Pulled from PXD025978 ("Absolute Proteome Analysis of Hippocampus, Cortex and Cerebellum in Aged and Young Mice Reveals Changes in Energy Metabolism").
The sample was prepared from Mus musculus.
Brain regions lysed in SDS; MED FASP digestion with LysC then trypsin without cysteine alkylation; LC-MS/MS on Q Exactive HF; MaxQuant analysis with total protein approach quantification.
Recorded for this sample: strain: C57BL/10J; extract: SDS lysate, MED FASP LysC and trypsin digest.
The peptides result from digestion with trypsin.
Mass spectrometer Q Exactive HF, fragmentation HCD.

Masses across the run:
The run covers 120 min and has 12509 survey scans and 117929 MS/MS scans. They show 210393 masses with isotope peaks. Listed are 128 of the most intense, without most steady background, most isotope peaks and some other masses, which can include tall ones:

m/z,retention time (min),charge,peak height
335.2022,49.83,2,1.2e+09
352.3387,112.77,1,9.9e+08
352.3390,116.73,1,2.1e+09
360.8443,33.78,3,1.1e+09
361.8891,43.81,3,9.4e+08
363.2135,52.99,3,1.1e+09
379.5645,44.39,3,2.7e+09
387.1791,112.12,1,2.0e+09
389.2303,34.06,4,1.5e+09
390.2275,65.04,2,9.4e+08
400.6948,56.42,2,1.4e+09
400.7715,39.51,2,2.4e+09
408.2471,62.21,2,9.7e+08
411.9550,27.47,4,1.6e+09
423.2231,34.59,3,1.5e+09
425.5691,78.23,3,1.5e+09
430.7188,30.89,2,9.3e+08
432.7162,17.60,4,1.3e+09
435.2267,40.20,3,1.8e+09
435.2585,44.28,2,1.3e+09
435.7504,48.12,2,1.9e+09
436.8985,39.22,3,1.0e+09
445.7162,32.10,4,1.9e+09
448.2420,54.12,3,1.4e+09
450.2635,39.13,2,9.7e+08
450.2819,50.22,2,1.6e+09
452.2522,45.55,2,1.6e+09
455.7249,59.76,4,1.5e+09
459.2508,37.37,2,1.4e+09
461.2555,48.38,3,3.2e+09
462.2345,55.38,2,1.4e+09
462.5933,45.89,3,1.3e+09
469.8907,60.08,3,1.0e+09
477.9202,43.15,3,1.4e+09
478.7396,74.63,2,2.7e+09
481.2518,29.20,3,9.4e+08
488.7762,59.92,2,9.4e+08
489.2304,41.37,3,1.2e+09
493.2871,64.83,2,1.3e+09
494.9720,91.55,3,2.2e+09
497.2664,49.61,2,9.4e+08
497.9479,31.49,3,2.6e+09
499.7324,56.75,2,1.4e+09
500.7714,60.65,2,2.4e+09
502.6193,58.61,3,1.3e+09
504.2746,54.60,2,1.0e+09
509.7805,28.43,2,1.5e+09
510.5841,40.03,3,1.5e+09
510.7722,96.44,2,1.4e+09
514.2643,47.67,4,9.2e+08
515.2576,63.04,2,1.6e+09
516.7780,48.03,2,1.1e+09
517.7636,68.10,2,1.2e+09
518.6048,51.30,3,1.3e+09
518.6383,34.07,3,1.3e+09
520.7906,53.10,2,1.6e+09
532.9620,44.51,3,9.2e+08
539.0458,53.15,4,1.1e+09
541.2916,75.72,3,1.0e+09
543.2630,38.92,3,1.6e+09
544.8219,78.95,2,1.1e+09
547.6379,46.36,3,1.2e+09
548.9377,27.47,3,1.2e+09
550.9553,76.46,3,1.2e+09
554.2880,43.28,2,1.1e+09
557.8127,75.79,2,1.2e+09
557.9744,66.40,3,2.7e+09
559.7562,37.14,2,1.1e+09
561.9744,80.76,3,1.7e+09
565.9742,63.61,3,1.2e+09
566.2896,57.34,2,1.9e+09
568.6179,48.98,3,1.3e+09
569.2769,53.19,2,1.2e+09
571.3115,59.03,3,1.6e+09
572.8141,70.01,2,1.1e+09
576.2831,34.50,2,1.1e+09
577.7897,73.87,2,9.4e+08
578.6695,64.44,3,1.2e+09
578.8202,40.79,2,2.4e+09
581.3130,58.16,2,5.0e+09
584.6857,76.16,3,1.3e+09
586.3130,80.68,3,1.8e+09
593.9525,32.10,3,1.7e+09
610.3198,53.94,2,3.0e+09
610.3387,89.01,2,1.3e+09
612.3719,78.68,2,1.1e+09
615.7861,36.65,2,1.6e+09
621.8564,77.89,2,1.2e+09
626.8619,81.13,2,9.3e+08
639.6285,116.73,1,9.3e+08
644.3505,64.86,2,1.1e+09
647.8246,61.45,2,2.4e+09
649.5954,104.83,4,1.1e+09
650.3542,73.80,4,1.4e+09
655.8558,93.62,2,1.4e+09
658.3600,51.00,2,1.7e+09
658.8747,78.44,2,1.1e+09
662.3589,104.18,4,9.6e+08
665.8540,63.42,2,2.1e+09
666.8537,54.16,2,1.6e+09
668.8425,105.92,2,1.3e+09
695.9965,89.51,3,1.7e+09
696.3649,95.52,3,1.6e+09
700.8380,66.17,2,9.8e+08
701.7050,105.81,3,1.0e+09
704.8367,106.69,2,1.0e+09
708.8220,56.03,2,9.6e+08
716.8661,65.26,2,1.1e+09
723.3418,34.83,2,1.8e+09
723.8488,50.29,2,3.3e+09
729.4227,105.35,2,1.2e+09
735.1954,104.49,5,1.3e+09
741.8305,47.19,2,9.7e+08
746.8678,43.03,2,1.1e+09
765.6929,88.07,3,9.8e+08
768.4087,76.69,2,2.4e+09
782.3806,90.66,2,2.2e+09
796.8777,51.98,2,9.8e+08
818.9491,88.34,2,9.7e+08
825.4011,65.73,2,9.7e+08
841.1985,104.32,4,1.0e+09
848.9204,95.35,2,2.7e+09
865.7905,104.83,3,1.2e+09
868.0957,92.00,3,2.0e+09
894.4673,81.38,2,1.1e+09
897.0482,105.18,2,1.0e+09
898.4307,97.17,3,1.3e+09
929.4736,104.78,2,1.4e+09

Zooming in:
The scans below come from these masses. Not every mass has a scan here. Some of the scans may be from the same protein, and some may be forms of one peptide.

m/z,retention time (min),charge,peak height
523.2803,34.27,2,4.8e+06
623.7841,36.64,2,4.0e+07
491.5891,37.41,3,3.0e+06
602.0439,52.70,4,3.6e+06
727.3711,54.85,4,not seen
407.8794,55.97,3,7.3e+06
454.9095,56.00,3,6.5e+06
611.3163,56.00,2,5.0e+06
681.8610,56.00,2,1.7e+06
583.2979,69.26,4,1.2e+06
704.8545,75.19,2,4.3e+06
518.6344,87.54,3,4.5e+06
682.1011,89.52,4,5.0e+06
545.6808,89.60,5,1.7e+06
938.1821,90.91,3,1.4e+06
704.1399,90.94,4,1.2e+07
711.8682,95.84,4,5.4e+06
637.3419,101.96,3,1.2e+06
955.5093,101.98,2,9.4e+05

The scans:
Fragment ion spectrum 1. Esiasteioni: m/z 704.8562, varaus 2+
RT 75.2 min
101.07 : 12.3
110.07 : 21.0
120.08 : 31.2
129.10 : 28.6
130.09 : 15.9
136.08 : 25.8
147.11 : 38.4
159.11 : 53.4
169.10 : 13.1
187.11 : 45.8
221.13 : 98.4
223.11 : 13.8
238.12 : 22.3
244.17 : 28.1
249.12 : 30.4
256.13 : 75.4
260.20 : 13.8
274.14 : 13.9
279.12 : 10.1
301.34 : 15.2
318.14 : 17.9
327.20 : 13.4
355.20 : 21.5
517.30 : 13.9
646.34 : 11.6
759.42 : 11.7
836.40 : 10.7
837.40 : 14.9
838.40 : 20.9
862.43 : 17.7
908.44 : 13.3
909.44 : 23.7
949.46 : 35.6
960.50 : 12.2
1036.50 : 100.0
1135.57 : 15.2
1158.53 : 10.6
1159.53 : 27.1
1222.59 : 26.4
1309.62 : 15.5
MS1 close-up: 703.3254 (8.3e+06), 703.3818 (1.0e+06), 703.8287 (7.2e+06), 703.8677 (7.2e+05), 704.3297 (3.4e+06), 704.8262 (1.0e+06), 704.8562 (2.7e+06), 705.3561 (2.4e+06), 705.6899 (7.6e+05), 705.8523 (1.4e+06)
Ions assigned:
  147.11 y1 +K
  517.30 y4 +QLE
  646.34 y5 +E
  759.42 y6 +L
  862.43 y7 +C
  949.46 y8 +S
  1036.50 y9 +S
  1135.57 y10 +V
  1222.59 y11 +S
  1309.62 y12 +S
  187.11 b2 +VS
  274.14 b3 +S
  129.10 y1-H2O
  130.09 y1-NH3
  169.10 b2-H2O
  256.13 b3-H2O
  355.20 b4-H2O
  159.11 a2
  101.07 immonium Q
Sequence: VSSVSSCLEQLEK, probability 0.98

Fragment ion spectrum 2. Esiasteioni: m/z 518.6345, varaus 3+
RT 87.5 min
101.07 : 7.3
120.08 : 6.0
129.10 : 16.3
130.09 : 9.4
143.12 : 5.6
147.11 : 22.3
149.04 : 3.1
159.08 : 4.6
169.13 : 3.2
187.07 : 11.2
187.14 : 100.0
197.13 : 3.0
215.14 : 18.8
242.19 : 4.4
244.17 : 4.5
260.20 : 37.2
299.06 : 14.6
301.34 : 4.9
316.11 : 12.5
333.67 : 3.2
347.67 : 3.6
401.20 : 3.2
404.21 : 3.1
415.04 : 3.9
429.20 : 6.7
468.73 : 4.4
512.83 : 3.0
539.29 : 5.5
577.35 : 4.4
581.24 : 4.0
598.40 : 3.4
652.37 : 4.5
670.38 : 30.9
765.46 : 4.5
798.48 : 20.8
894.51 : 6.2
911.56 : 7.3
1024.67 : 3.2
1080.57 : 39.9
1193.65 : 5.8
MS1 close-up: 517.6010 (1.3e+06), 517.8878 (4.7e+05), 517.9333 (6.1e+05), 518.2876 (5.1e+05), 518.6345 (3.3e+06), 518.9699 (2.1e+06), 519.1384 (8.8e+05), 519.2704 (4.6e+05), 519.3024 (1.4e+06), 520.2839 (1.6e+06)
Ions assigned:
  147.11 y1 +K
  260.20 y2 +I
  798.48 y7
  911.56 y8 +L
  512.83 y9^2 +L
  577.35 y10^2 +E
  670.38 y12^2 +GE
  215.14 b2 +TL
  401.20 b4 +GE
  129.10 y1-H2O
  130.09 y1-NH3
  242.19 y2-H2O
  197.13 b2-H2O
  187.14 a2
  244.17 a3
  159.08 int GE-CO
  187.07 int GE
  316.11 int GEE
  429.20 int LGEE
  539.29 int PRGLD
  652.37 int PRGLDI
Sequence: TLGEELLPRGLDIK, probability 0.99

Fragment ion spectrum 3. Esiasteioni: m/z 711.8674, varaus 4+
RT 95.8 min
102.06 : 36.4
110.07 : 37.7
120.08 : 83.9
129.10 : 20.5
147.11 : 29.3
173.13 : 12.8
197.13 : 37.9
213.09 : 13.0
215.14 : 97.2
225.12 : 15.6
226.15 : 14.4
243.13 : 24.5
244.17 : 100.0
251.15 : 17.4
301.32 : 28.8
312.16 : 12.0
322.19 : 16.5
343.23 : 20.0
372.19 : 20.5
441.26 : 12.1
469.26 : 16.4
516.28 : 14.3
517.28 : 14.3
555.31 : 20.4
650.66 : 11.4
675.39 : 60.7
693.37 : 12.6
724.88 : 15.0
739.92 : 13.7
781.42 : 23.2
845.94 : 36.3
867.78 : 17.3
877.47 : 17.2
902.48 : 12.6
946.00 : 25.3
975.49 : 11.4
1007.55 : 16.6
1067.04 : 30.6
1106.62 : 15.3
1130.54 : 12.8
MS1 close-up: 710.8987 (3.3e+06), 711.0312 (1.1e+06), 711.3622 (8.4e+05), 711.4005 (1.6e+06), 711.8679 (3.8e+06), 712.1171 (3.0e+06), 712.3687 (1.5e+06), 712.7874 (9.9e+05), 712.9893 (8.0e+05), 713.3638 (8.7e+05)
Ions assigned:
  147.11 y1 +K
  244.17 y2 +P
  343.23 y3 +V
  555.31 y5 +PD
  675.39 y12^2
  739.92 y13^2 +E
  1067.04 y19^2
  867.78 y23^3
  243.13 b2 +EL
  129.10 y1-H2O
  226.15 y2-H2O
  225.12 b2-H2O
  372.19 b3-H2O
  693.37 b6-H2O
  102.06 a1
  215.14 a2
  197.13 int VP
  213.09 int PD
  251.15 int LH
  312.16 int VPD
  322.19 int ALH
  469.26 int FALH
  110.07 immonium H
  120.08 immonium F
Sequence: ELFALHPSPDEEEPIERLSVPDVPK as its M+1 isotope, probability 0.90

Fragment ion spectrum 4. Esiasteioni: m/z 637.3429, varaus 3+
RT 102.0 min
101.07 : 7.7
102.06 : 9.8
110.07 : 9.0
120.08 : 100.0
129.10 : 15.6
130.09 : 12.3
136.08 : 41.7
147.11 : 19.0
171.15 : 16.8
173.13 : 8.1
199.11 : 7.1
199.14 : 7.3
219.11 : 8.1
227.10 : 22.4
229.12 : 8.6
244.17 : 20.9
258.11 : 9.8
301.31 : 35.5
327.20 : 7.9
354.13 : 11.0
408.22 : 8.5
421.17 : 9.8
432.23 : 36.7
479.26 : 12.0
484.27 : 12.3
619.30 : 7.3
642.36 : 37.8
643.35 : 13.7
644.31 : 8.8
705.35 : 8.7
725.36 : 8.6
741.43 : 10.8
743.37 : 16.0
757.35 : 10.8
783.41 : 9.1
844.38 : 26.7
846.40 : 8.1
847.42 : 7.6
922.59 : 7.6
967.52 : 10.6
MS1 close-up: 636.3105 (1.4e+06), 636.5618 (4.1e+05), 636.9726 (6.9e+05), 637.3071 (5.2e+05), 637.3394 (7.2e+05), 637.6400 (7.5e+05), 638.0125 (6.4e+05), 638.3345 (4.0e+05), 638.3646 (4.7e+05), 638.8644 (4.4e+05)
Ions assigned:
  147.11 y1 +K
  432.23 y4 +PGM
  642.36 y6 +PL
  741.43 y7 +V
  967.52 y9 +PE
  484.27 y9^2
  644.31 b6
  743.37 b7 +V
  129.10 y1-H2O
  130.09 y1-NH3
  725.36 b7-H2O
  101.07 immonium Q
  102.06 immonium E
  136.08 immonium Y
Sequence: PPQAYSVLSPEVPLPGMK, probability 0.90

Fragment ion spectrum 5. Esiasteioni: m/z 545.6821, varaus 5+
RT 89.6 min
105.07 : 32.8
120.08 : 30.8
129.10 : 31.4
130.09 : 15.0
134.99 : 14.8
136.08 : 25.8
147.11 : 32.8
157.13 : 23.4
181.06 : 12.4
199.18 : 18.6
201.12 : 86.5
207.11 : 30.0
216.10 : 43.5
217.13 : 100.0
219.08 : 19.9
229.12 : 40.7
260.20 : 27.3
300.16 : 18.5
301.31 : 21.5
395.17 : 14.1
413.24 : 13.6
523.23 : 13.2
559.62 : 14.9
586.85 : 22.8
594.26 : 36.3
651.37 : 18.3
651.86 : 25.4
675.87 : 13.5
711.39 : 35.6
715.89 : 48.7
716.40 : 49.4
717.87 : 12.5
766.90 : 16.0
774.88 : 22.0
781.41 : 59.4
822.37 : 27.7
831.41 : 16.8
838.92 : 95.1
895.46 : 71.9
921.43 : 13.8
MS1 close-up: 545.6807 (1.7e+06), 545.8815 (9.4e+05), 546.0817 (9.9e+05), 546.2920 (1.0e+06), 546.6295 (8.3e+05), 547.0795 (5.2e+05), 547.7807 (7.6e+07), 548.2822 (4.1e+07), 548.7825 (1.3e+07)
Ions assigned:
  147.11 y1 +K
  586.85 y9^2
  651.37 y10^2 +E
  715.89 y11^2 +E
  781.41 y12^2 +M
  838.92 y13^2 +D
  559.62 y13^3
  895.46 y14^2 +L
  395.17 b3 +EHQ
  523.23 b4 +Q
  594.26 b5 +A
  822.37 b7 +LD
  129.10 y1-H2O
  130.09 y1-NH3
  300.16 int ALD
  413.24 int ALDI
  120.08 immonium F
  716.40 y11^2+i
Sequence: EHQQALDILDMEEPINRRLFEK, probability 0.99

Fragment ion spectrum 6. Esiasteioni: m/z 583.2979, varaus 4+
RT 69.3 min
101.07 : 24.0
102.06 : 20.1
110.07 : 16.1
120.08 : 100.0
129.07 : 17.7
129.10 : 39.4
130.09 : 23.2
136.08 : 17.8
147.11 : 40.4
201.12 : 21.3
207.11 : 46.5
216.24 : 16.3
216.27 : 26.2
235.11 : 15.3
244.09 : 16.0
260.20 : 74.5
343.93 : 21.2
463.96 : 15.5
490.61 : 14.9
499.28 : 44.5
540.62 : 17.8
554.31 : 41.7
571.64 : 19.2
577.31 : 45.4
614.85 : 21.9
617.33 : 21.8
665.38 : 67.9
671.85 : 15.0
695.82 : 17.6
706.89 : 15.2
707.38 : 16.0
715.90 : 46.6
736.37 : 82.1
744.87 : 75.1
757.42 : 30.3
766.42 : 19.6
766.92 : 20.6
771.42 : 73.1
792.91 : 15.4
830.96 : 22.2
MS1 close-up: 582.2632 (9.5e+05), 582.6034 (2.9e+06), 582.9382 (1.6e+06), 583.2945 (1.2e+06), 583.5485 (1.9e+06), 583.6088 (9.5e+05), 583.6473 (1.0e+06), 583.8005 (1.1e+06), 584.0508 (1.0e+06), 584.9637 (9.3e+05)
Ions assigned:
  147.11 y1 +K
  617.33 y5
  671.85 b11^2
  736.37 b12^2 +E
  792.91 b13^2 +L
  129.10 y1-H2O
  130.09 y1-NH3
  101.07 immonium Q
  102.06 immonium E
Sequence: RQEMDSQVRVLELENDLQK, probability 0.90

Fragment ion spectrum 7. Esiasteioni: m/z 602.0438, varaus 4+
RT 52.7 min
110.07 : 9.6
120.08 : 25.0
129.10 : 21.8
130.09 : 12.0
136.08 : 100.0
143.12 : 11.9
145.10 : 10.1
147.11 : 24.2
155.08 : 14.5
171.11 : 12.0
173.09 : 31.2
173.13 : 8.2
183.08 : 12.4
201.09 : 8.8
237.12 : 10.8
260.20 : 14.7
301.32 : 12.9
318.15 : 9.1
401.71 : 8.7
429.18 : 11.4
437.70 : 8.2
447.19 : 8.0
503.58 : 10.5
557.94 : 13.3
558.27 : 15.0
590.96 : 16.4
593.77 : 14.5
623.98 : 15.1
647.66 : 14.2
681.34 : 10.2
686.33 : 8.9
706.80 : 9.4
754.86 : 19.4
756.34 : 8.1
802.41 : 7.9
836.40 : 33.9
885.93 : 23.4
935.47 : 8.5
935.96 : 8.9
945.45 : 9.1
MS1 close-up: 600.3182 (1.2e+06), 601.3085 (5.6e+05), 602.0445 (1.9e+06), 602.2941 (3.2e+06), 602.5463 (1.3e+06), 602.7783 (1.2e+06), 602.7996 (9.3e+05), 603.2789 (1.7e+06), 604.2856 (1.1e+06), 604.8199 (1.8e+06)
Ions assigned:
  147.11 y1 +K
  260.20 y2 +I
  802.41 y6
  401.71 y6^2
  686.33 y11^2
  754.86 y12^2 +H
  503.58 y12^3
  836.40 y13^2 +Y
  557.94 y13^3
  885.93 y14^2 +V
  590.96 y14^3
  935.47 y15^2 +V
  623.98 y15^3
  647.66 y16^3 +A
  681.34 y17^3 +T
  201.09 b2 +EA
  129.10 y1-H2O
  130.09 y1-NH3
  183.08 b2-H2O
  447.19 b4-H2O
  173.09 a2
  143.12 int AV-CO
  171.11 int AV
  110.07 immonium H
  120.08 immonium F
  136.08 immonium Y
  558.27 y13^3+i
Sequence: EAYTAVVYHNRSPDFHEEIK, probability 0.99

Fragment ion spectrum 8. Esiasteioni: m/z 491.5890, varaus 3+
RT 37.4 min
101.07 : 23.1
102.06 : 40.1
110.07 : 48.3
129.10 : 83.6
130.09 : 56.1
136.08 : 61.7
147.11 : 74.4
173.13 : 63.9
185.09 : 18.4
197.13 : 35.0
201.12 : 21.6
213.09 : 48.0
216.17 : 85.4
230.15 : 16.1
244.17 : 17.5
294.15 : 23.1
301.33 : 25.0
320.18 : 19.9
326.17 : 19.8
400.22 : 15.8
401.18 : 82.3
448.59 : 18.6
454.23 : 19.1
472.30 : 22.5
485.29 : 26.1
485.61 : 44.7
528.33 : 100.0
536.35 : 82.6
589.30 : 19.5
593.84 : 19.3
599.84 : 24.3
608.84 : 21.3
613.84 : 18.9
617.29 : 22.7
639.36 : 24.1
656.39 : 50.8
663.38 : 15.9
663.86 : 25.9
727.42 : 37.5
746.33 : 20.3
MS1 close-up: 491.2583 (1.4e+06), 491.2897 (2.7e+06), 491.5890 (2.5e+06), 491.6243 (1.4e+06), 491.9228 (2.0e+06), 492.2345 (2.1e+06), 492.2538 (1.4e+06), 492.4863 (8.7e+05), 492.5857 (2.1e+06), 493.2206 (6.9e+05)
Ions assigned:
  147.11 y1 +K
  244.17 y2 +P
  528.33 y5 +GAR
  656.39 y6 +Q
  727.42 y7 +A
  213.09 b2 +PD
  326.17 b3 +L
  454.23 b5 +AG
  617.29 b6 +Y
  746.33 b7 +E
  129.10 y1-H2O
  130.09 y1-NH3
  639.36 y6-NH3
  320.18 y6-NH3^2
  185.09 a2
  589.30 a6
  101.07 immonium Q
  102.06 immonium E
  136.08 immonium Y
Sequence: PDLAGYEAQGARPK, probability 0.99

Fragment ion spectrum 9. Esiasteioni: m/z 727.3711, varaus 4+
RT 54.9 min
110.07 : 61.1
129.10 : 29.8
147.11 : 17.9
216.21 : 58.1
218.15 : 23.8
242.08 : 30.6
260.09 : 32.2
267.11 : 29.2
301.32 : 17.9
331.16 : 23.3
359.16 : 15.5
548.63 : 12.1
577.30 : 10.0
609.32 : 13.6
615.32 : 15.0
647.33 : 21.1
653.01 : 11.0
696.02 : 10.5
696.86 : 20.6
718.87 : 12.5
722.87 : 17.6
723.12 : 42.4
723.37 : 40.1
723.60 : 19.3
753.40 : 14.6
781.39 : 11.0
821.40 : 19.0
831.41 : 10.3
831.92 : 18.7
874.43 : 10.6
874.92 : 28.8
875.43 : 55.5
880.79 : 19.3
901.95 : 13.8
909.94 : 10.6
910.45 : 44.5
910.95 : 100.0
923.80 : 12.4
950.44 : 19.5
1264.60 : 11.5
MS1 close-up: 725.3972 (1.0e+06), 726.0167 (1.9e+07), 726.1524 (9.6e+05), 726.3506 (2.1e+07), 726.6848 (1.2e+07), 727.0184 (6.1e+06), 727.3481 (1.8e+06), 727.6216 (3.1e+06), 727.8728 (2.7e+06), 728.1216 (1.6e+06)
Ions assigned:
  147.11 y1 +K
  218.15 y2 +A
  821.40 y8
  950.44 y9 +E
  1264.60 y12 +SNL
  880.79 y24^3
  923.80 y25^3 +E
  267.11 b2 +HE
  647.33 b11^2
  696.86 b12^2 +V
  753.40 b13^2 +L
  577.30 b15^3 +HS
  615.32 b16^3 +N
  653.01 b17^3 +L
  696.02 b18^3 +E
  129.10 y1-H2O
  722.87 p-H2O^4
  723.12 p-NH3^4
  110.07 immonium H
  723.37 p-NH3^4+i
Sequence: HELATSRQELQVLHSNLETSAQSEAK, probability 0.90

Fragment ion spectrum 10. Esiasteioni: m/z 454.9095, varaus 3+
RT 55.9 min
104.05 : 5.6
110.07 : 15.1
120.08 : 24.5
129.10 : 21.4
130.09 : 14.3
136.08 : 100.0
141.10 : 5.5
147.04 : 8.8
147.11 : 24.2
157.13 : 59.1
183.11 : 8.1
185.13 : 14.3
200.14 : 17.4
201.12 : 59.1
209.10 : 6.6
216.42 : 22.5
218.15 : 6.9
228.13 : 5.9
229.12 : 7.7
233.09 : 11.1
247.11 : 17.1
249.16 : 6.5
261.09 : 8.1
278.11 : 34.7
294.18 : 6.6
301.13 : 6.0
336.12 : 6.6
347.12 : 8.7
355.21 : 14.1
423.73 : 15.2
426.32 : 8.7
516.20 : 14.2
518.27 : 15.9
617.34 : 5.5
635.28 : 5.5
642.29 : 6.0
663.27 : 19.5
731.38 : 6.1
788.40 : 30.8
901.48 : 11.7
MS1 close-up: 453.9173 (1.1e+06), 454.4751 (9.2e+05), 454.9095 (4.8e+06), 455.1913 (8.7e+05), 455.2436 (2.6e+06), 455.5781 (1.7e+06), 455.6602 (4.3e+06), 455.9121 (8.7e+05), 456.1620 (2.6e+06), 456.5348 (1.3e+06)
Ions assigned:
  147.11 y1 +K
  218.15 y2 +A
  355.21 y3 +H
  518.27 y4 +Y
  617.34 y5 +V
  731.38 y6 +N
  788.40 y7 +G
  901.48 y8 +I
  185.13 b2 +AL
  129.10 y1-H2O
  130.09 y1-NH3
  200.14 y2-H2O
  201.12 y2-NH3
  157.13 a2
  209.10 int HA
  228.13 int NI
  278.11 int YN
  301.13 int YH
  110.07 immonium H
  136.08 immonium Y
Sequence: ALYNIGNVYHAK, probability 0.90; ALYNLGNVYHAK, probability 0.10
The I/L forms fit the peaks equally well.

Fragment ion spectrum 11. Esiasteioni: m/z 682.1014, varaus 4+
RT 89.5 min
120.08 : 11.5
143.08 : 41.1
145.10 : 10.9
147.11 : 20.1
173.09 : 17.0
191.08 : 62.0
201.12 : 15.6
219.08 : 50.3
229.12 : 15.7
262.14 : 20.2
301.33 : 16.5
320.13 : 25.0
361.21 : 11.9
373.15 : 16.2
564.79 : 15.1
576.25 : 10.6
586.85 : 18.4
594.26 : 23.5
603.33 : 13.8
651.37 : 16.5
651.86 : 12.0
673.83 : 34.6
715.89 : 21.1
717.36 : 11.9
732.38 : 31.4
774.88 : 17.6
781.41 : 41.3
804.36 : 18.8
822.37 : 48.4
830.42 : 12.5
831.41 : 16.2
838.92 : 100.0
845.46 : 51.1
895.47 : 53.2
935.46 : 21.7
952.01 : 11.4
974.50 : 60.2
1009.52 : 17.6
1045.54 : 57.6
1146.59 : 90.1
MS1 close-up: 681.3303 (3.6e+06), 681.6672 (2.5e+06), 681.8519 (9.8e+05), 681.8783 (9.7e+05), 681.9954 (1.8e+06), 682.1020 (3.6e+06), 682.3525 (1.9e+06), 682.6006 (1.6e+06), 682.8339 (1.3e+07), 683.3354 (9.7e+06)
Ions assigned:
  147.11 y1 +K
  586.85 y9^2
  651.37 y10^2 +E
  715.89 y11^2 +E
  781.41 y12^2 +M
  838.92 y13^2 +D
  895.47 y14^2 +L
  952.01 y15^2 +I
  1009.52 y16^2 +D
  594.26 b5
  822.37 b7 +LD
  935.46 b8 +I
  830.42 y13-NH3^2
  576.25 b5-H2O
  804.36 b7-H2O
  120.08 immonium F
Sequence: EHQQALDILDMEEPINRRLFEK as its M+1 isotope, probability 0.90

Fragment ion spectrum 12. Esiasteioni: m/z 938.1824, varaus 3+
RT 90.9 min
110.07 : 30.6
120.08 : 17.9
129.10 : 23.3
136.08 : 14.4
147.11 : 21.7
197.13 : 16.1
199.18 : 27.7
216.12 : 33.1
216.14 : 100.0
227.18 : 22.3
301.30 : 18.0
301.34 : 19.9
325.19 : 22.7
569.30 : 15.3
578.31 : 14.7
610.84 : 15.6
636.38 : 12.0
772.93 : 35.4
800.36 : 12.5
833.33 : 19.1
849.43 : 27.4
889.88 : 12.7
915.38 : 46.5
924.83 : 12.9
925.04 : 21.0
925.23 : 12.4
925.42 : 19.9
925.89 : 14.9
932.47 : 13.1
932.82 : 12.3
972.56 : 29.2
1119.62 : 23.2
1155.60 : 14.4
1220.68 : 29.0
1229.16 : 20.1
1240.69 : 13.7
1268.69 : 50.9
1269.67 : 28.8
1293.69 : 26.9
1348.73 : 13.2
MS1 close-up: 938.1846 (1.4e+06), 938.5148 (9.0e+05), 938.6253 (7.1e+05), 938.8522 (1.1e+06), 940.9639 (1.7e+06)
Ions assigned:
  147.11 y1 +K
  972.56 y9
  1119.62 y10 +F
  1220.68 y11 +T
  610.84 y11^2
  1348.73 y12 +Q
  772.93 y14^2 +PV
  1229.16 y22^2
  1293.69 y23^2 +E
  227.18 b2 +LL
  1155.60 b10
  578.31 b10^2
  1268.69 b11 +I
  129.10 y1-H2O
  569.30 b10-H2O^2
  199.18 a2
  1240.69 a11
  197.13 int PV
  325.19 int PVQ
  120.08 immonium F
Sequence: LLEGEENRITIPVQTFSNLQIRGGK, probability 0.90

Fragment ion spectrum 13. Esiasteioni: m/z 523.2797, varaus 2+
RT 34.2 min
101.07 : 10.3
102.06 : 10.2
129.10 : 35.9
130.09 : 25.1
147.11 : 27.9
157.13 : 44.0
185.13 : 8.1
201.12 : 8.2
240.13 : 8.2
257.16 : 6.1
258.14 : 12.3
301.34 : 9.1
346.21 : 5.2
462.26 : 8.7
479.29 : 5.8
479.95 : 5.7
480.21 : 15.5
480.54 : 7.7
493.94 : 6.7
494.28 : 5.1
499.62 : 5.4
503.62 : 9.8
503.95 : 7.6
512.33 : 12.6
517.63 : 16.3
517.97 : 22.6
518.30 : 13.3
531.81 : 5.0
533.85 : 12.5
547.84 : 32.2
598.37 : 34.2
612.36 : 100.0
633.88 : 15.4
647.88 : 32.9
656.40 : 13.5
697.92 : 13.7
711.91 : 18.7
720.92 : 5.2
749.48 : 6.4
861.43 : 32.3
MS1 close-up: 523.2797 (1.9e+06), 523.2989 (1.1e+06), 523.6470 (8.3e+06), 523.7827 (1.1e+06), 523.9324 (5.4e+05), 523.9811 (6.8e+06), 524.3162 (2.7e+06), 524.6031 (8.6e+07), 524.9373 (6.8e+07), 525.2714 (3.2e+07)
Ions assigned:
  147.11 y1 +K
  462.26 y4 +TVD
  861.43 y8
  185.13 b2 +AI
  129.10 y1-H2O
  130.09 y1-NH3
  157.13 a2
  102.06 immonium E
Sequence: AIGNEVTVDK, probability 0.90

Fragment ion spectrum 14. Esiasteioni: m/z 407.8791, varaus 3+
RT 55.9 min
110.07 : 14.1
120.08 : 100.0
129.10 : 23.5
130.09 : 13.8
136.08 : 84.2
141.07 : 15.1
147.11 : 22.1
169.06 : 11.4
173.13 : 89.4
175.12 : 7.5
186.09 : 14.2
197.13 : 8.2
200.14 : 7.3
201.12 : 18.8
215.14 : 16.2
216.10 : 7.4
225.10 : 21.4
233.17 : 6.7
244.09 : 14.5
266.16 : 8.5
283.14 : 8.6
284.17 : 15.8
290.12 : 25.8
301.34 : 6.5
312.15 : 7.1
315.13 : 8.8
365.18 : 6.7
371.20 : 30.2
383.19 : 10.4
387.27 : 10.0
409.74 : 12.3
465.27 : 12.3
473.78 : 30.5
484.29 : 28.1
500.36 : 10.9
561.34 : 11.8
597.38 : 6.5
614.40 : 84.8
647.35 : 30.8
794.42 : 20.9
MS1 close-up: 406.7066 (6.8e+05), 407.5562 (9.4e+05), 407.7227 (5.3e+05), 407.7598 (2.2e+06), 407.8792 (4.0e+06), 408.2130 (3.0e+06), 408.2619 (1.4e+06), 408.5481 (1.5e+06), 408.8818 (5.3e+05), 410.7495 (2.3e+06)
Ions assigned:
  147.11 y1 +K
  284.17 y2 +H
  371.20 y3 +S
  484.29 y4 +L
  647.35 y5 +Y
  794.42 y6 +F
  186.09 b2 +AN
  315.13 b3 +E
  129.10 y1-H2O
  130.09 y1-NH3
  266.16 y2-H2O
  169.06 b2-NH3
  173.13 int LS-CO
  201.12 int LS
  216.10 int NE-CO
  225.10 int SH
  244.09 int NE
  110.07 immonium H
  120.08 immonium F
  136.08 immonium Y
Sequence: ANELFYLSHK, probability 0.99

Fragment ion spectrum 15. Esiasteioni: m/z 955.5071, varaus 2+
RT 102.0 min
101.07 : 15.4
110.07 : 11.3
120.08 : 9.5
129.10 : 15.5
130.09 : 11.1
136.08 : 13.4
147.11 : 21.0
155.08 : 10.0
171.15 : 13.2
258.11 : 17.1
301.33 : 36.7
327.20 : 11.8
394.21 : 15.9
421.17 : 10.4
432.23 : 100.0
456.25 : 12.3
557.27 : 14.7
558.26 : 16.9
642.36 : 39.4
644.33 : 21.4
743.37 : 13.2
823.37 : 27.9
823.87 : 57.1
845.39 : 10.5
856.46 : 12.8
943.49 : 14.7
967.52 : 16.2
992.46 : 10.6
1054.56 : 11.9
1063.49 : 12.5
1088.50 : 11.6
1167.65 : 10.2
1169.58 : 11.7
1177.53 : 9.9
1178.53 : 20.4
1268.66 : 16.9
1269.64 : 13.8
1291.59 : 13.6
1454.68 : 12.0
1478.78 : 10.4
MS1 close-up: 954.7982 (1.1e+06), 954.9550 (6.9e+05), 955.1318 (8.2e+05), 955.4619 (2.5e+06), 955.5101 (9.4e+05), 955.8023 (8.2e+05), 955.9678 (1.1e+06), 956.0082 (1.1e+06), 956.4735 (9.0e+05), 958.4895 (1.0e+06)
The same neutral mass as scan 4, at another charge and at about the same time. The peaks in common include that scan's b7, y1, y4, y6 and y9.
Ions assigned:
  147.11 y1 +K
  432.23 y4 +PGM
  642.36 y6 +PL
  967.52 y9 +PEV
  1054.56 y10 +S
  1167.65 y11 +L
  394.21 b4
  557.27 b5 +Y
  743.37 b7 +SV
  856.46 b8 +L
  943.49 b9 +S
  1169.58 b11 +PE
  1268.66 b12 +V
  1478.78 b14 +PL
  129.10 y1-H2O
  130.09 y1-NH3
  155.08 int PG
  101.07 immonium Q
  136.08 immonium Y
Sequence: PPQAYSVLSPEVPLPGMK, probability 0.99

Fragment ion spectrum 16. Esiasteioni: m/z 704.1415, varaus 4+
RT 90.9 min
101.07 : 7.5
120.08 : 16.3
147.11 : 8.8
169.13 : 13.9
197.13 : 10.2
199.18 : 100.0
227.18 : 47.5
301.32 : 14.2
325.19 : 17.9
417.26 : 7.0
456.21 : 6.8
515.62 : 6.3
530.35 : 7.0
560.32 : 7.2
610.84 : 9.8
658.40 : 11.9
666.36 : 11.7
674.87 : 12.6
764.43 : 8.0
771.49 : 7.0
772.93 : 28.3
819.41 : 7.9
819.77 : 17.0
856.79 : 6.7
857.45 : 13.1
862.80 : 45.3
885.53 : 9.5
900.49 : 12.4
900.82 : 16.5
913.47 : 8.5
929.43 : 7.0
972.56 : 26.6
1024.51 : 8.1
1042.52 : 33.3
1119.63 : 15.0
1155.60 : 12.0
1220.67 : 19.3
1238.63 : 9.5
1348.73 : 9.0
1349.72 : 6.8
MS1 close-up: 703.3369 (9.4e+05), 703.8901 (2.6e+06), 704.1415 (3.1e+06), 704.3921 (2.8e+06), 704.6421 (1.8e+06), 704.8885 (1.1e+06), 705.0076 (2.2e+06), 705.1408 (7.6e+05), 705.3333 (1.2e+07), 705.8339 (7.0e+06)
Ions assigned:
  147.11 y1 +K
  417.26 y4 +RGG
  530.35 y5 +I
  658.40 y6 +Q
  771.49 y7 +L
  885.53 y8 +N
  972.56 y9 +S
  1119.63 y10 +F
  560.32 y10^2
  1220.67 y11 +T
  610.84 y11^2
  1348.73 y12 +Q
  674.87 y12^2
  772.93 y14^2 +PV
  515.62 y14^3
  819.77 y22^3
  862.80 y23^3 +E
  900.49 y24^3 +L
  227.18 b2 +LL
  1155.60 b10
  666.36 y12-NH3^2
  764.43 y14-NH3^2
  199.18 a2
  169.13 int PV-CO
  197.13 int PV
  325.19 int PVQ
  101.07 immonium Q
  120.08 immonium F
Sequence: LLEGEENRITIPVQTFSNLQIRGGK as its M+1 isotope, probability 0.99

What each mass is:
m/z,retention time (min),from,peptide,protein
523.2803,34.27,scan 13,AIGNEVTVDK,Cdc16
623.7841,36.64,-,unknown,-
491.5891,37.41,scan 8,PDLAGYEAQGARPK,Gpsm1
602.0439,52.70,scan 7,EAYTAVVYHNRSPDFHEEIK,Dock7
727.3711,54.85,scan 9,HELATSRQELQVLHSNLETSAQSEAK,Hip1
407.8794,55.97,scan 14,ANELFYLSHK,Cdc16
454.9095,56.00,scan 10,ALYNIGNVYHAK,Gpsm1 (or a close relative)
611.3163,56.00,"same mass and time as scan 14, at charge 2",ANELFYLSHK,Cdc16
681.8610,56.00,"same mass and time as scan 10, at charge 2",ALYNIGNVYHAK,Gpsm1 (or a close relative)
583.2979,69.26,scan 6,RQEMDSQVRVLELENDLQK,Hip1
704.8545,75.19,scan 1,VSSVSSCLEQLEK,Hip1
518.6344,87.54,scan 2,TLGEELLPRGLDIK,Hip1
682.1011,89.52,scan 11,EHQQALDILDMEEPINRRLFEK as its M+1 isotope,Cdc16
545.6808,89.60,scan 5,EHQQALDILDMEEPINRRLFEK,Cdc16
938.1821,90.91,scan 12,LLEGEENRITIPVQTFSNLQIRGGK,a variant or close relative of Gfap
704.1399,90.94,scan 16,LLEGEENRITIPVQTFSNLQIRGGK as its M+1 isotope,a variant or close relative of Gfap
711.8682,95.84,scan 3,ELFALHPSPDEEEPIERLSVPDVPK as its M+1 isotope,Dock7
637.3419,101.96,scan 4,PPQAYSVLSPEVPLPGMK,Dock7
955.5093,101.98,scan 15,PPQAYSVLSPEVPLPGMK,Dock7

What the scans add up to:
- Scans 1, 2, 6 and 9: 4 peptides of Huntingtin-interacting protein 1 (Hip1, Q8VD75). These scans cover residues 532-557, 653-665, 754-767 and 970-988 of its 1029 residues.
- Scans 3, 4, 7 and 15: 3 peptides of Dedicator of cytokinesis protein 7 (Dock7, Q8R1A4). These scans cover residues 234-258, 614-633 and 694-711 of its 2130 residues.
- Scans 5, 11, 13 and 14: 3 peptides of Cell division cycle protein 16 homolog (Cdc16, Q8R349). These scans cover residues 85-106, 281-290 and 434-443 of its 620 residues.
- Scans 8 and 10: 2 peptides of G-protein-signaling modulator 1 (Gpsm1, Q6IR34). These scans cover residues 148-159 and 391-404 of its 673 residues. 1 of the peptides could also come from a close relative.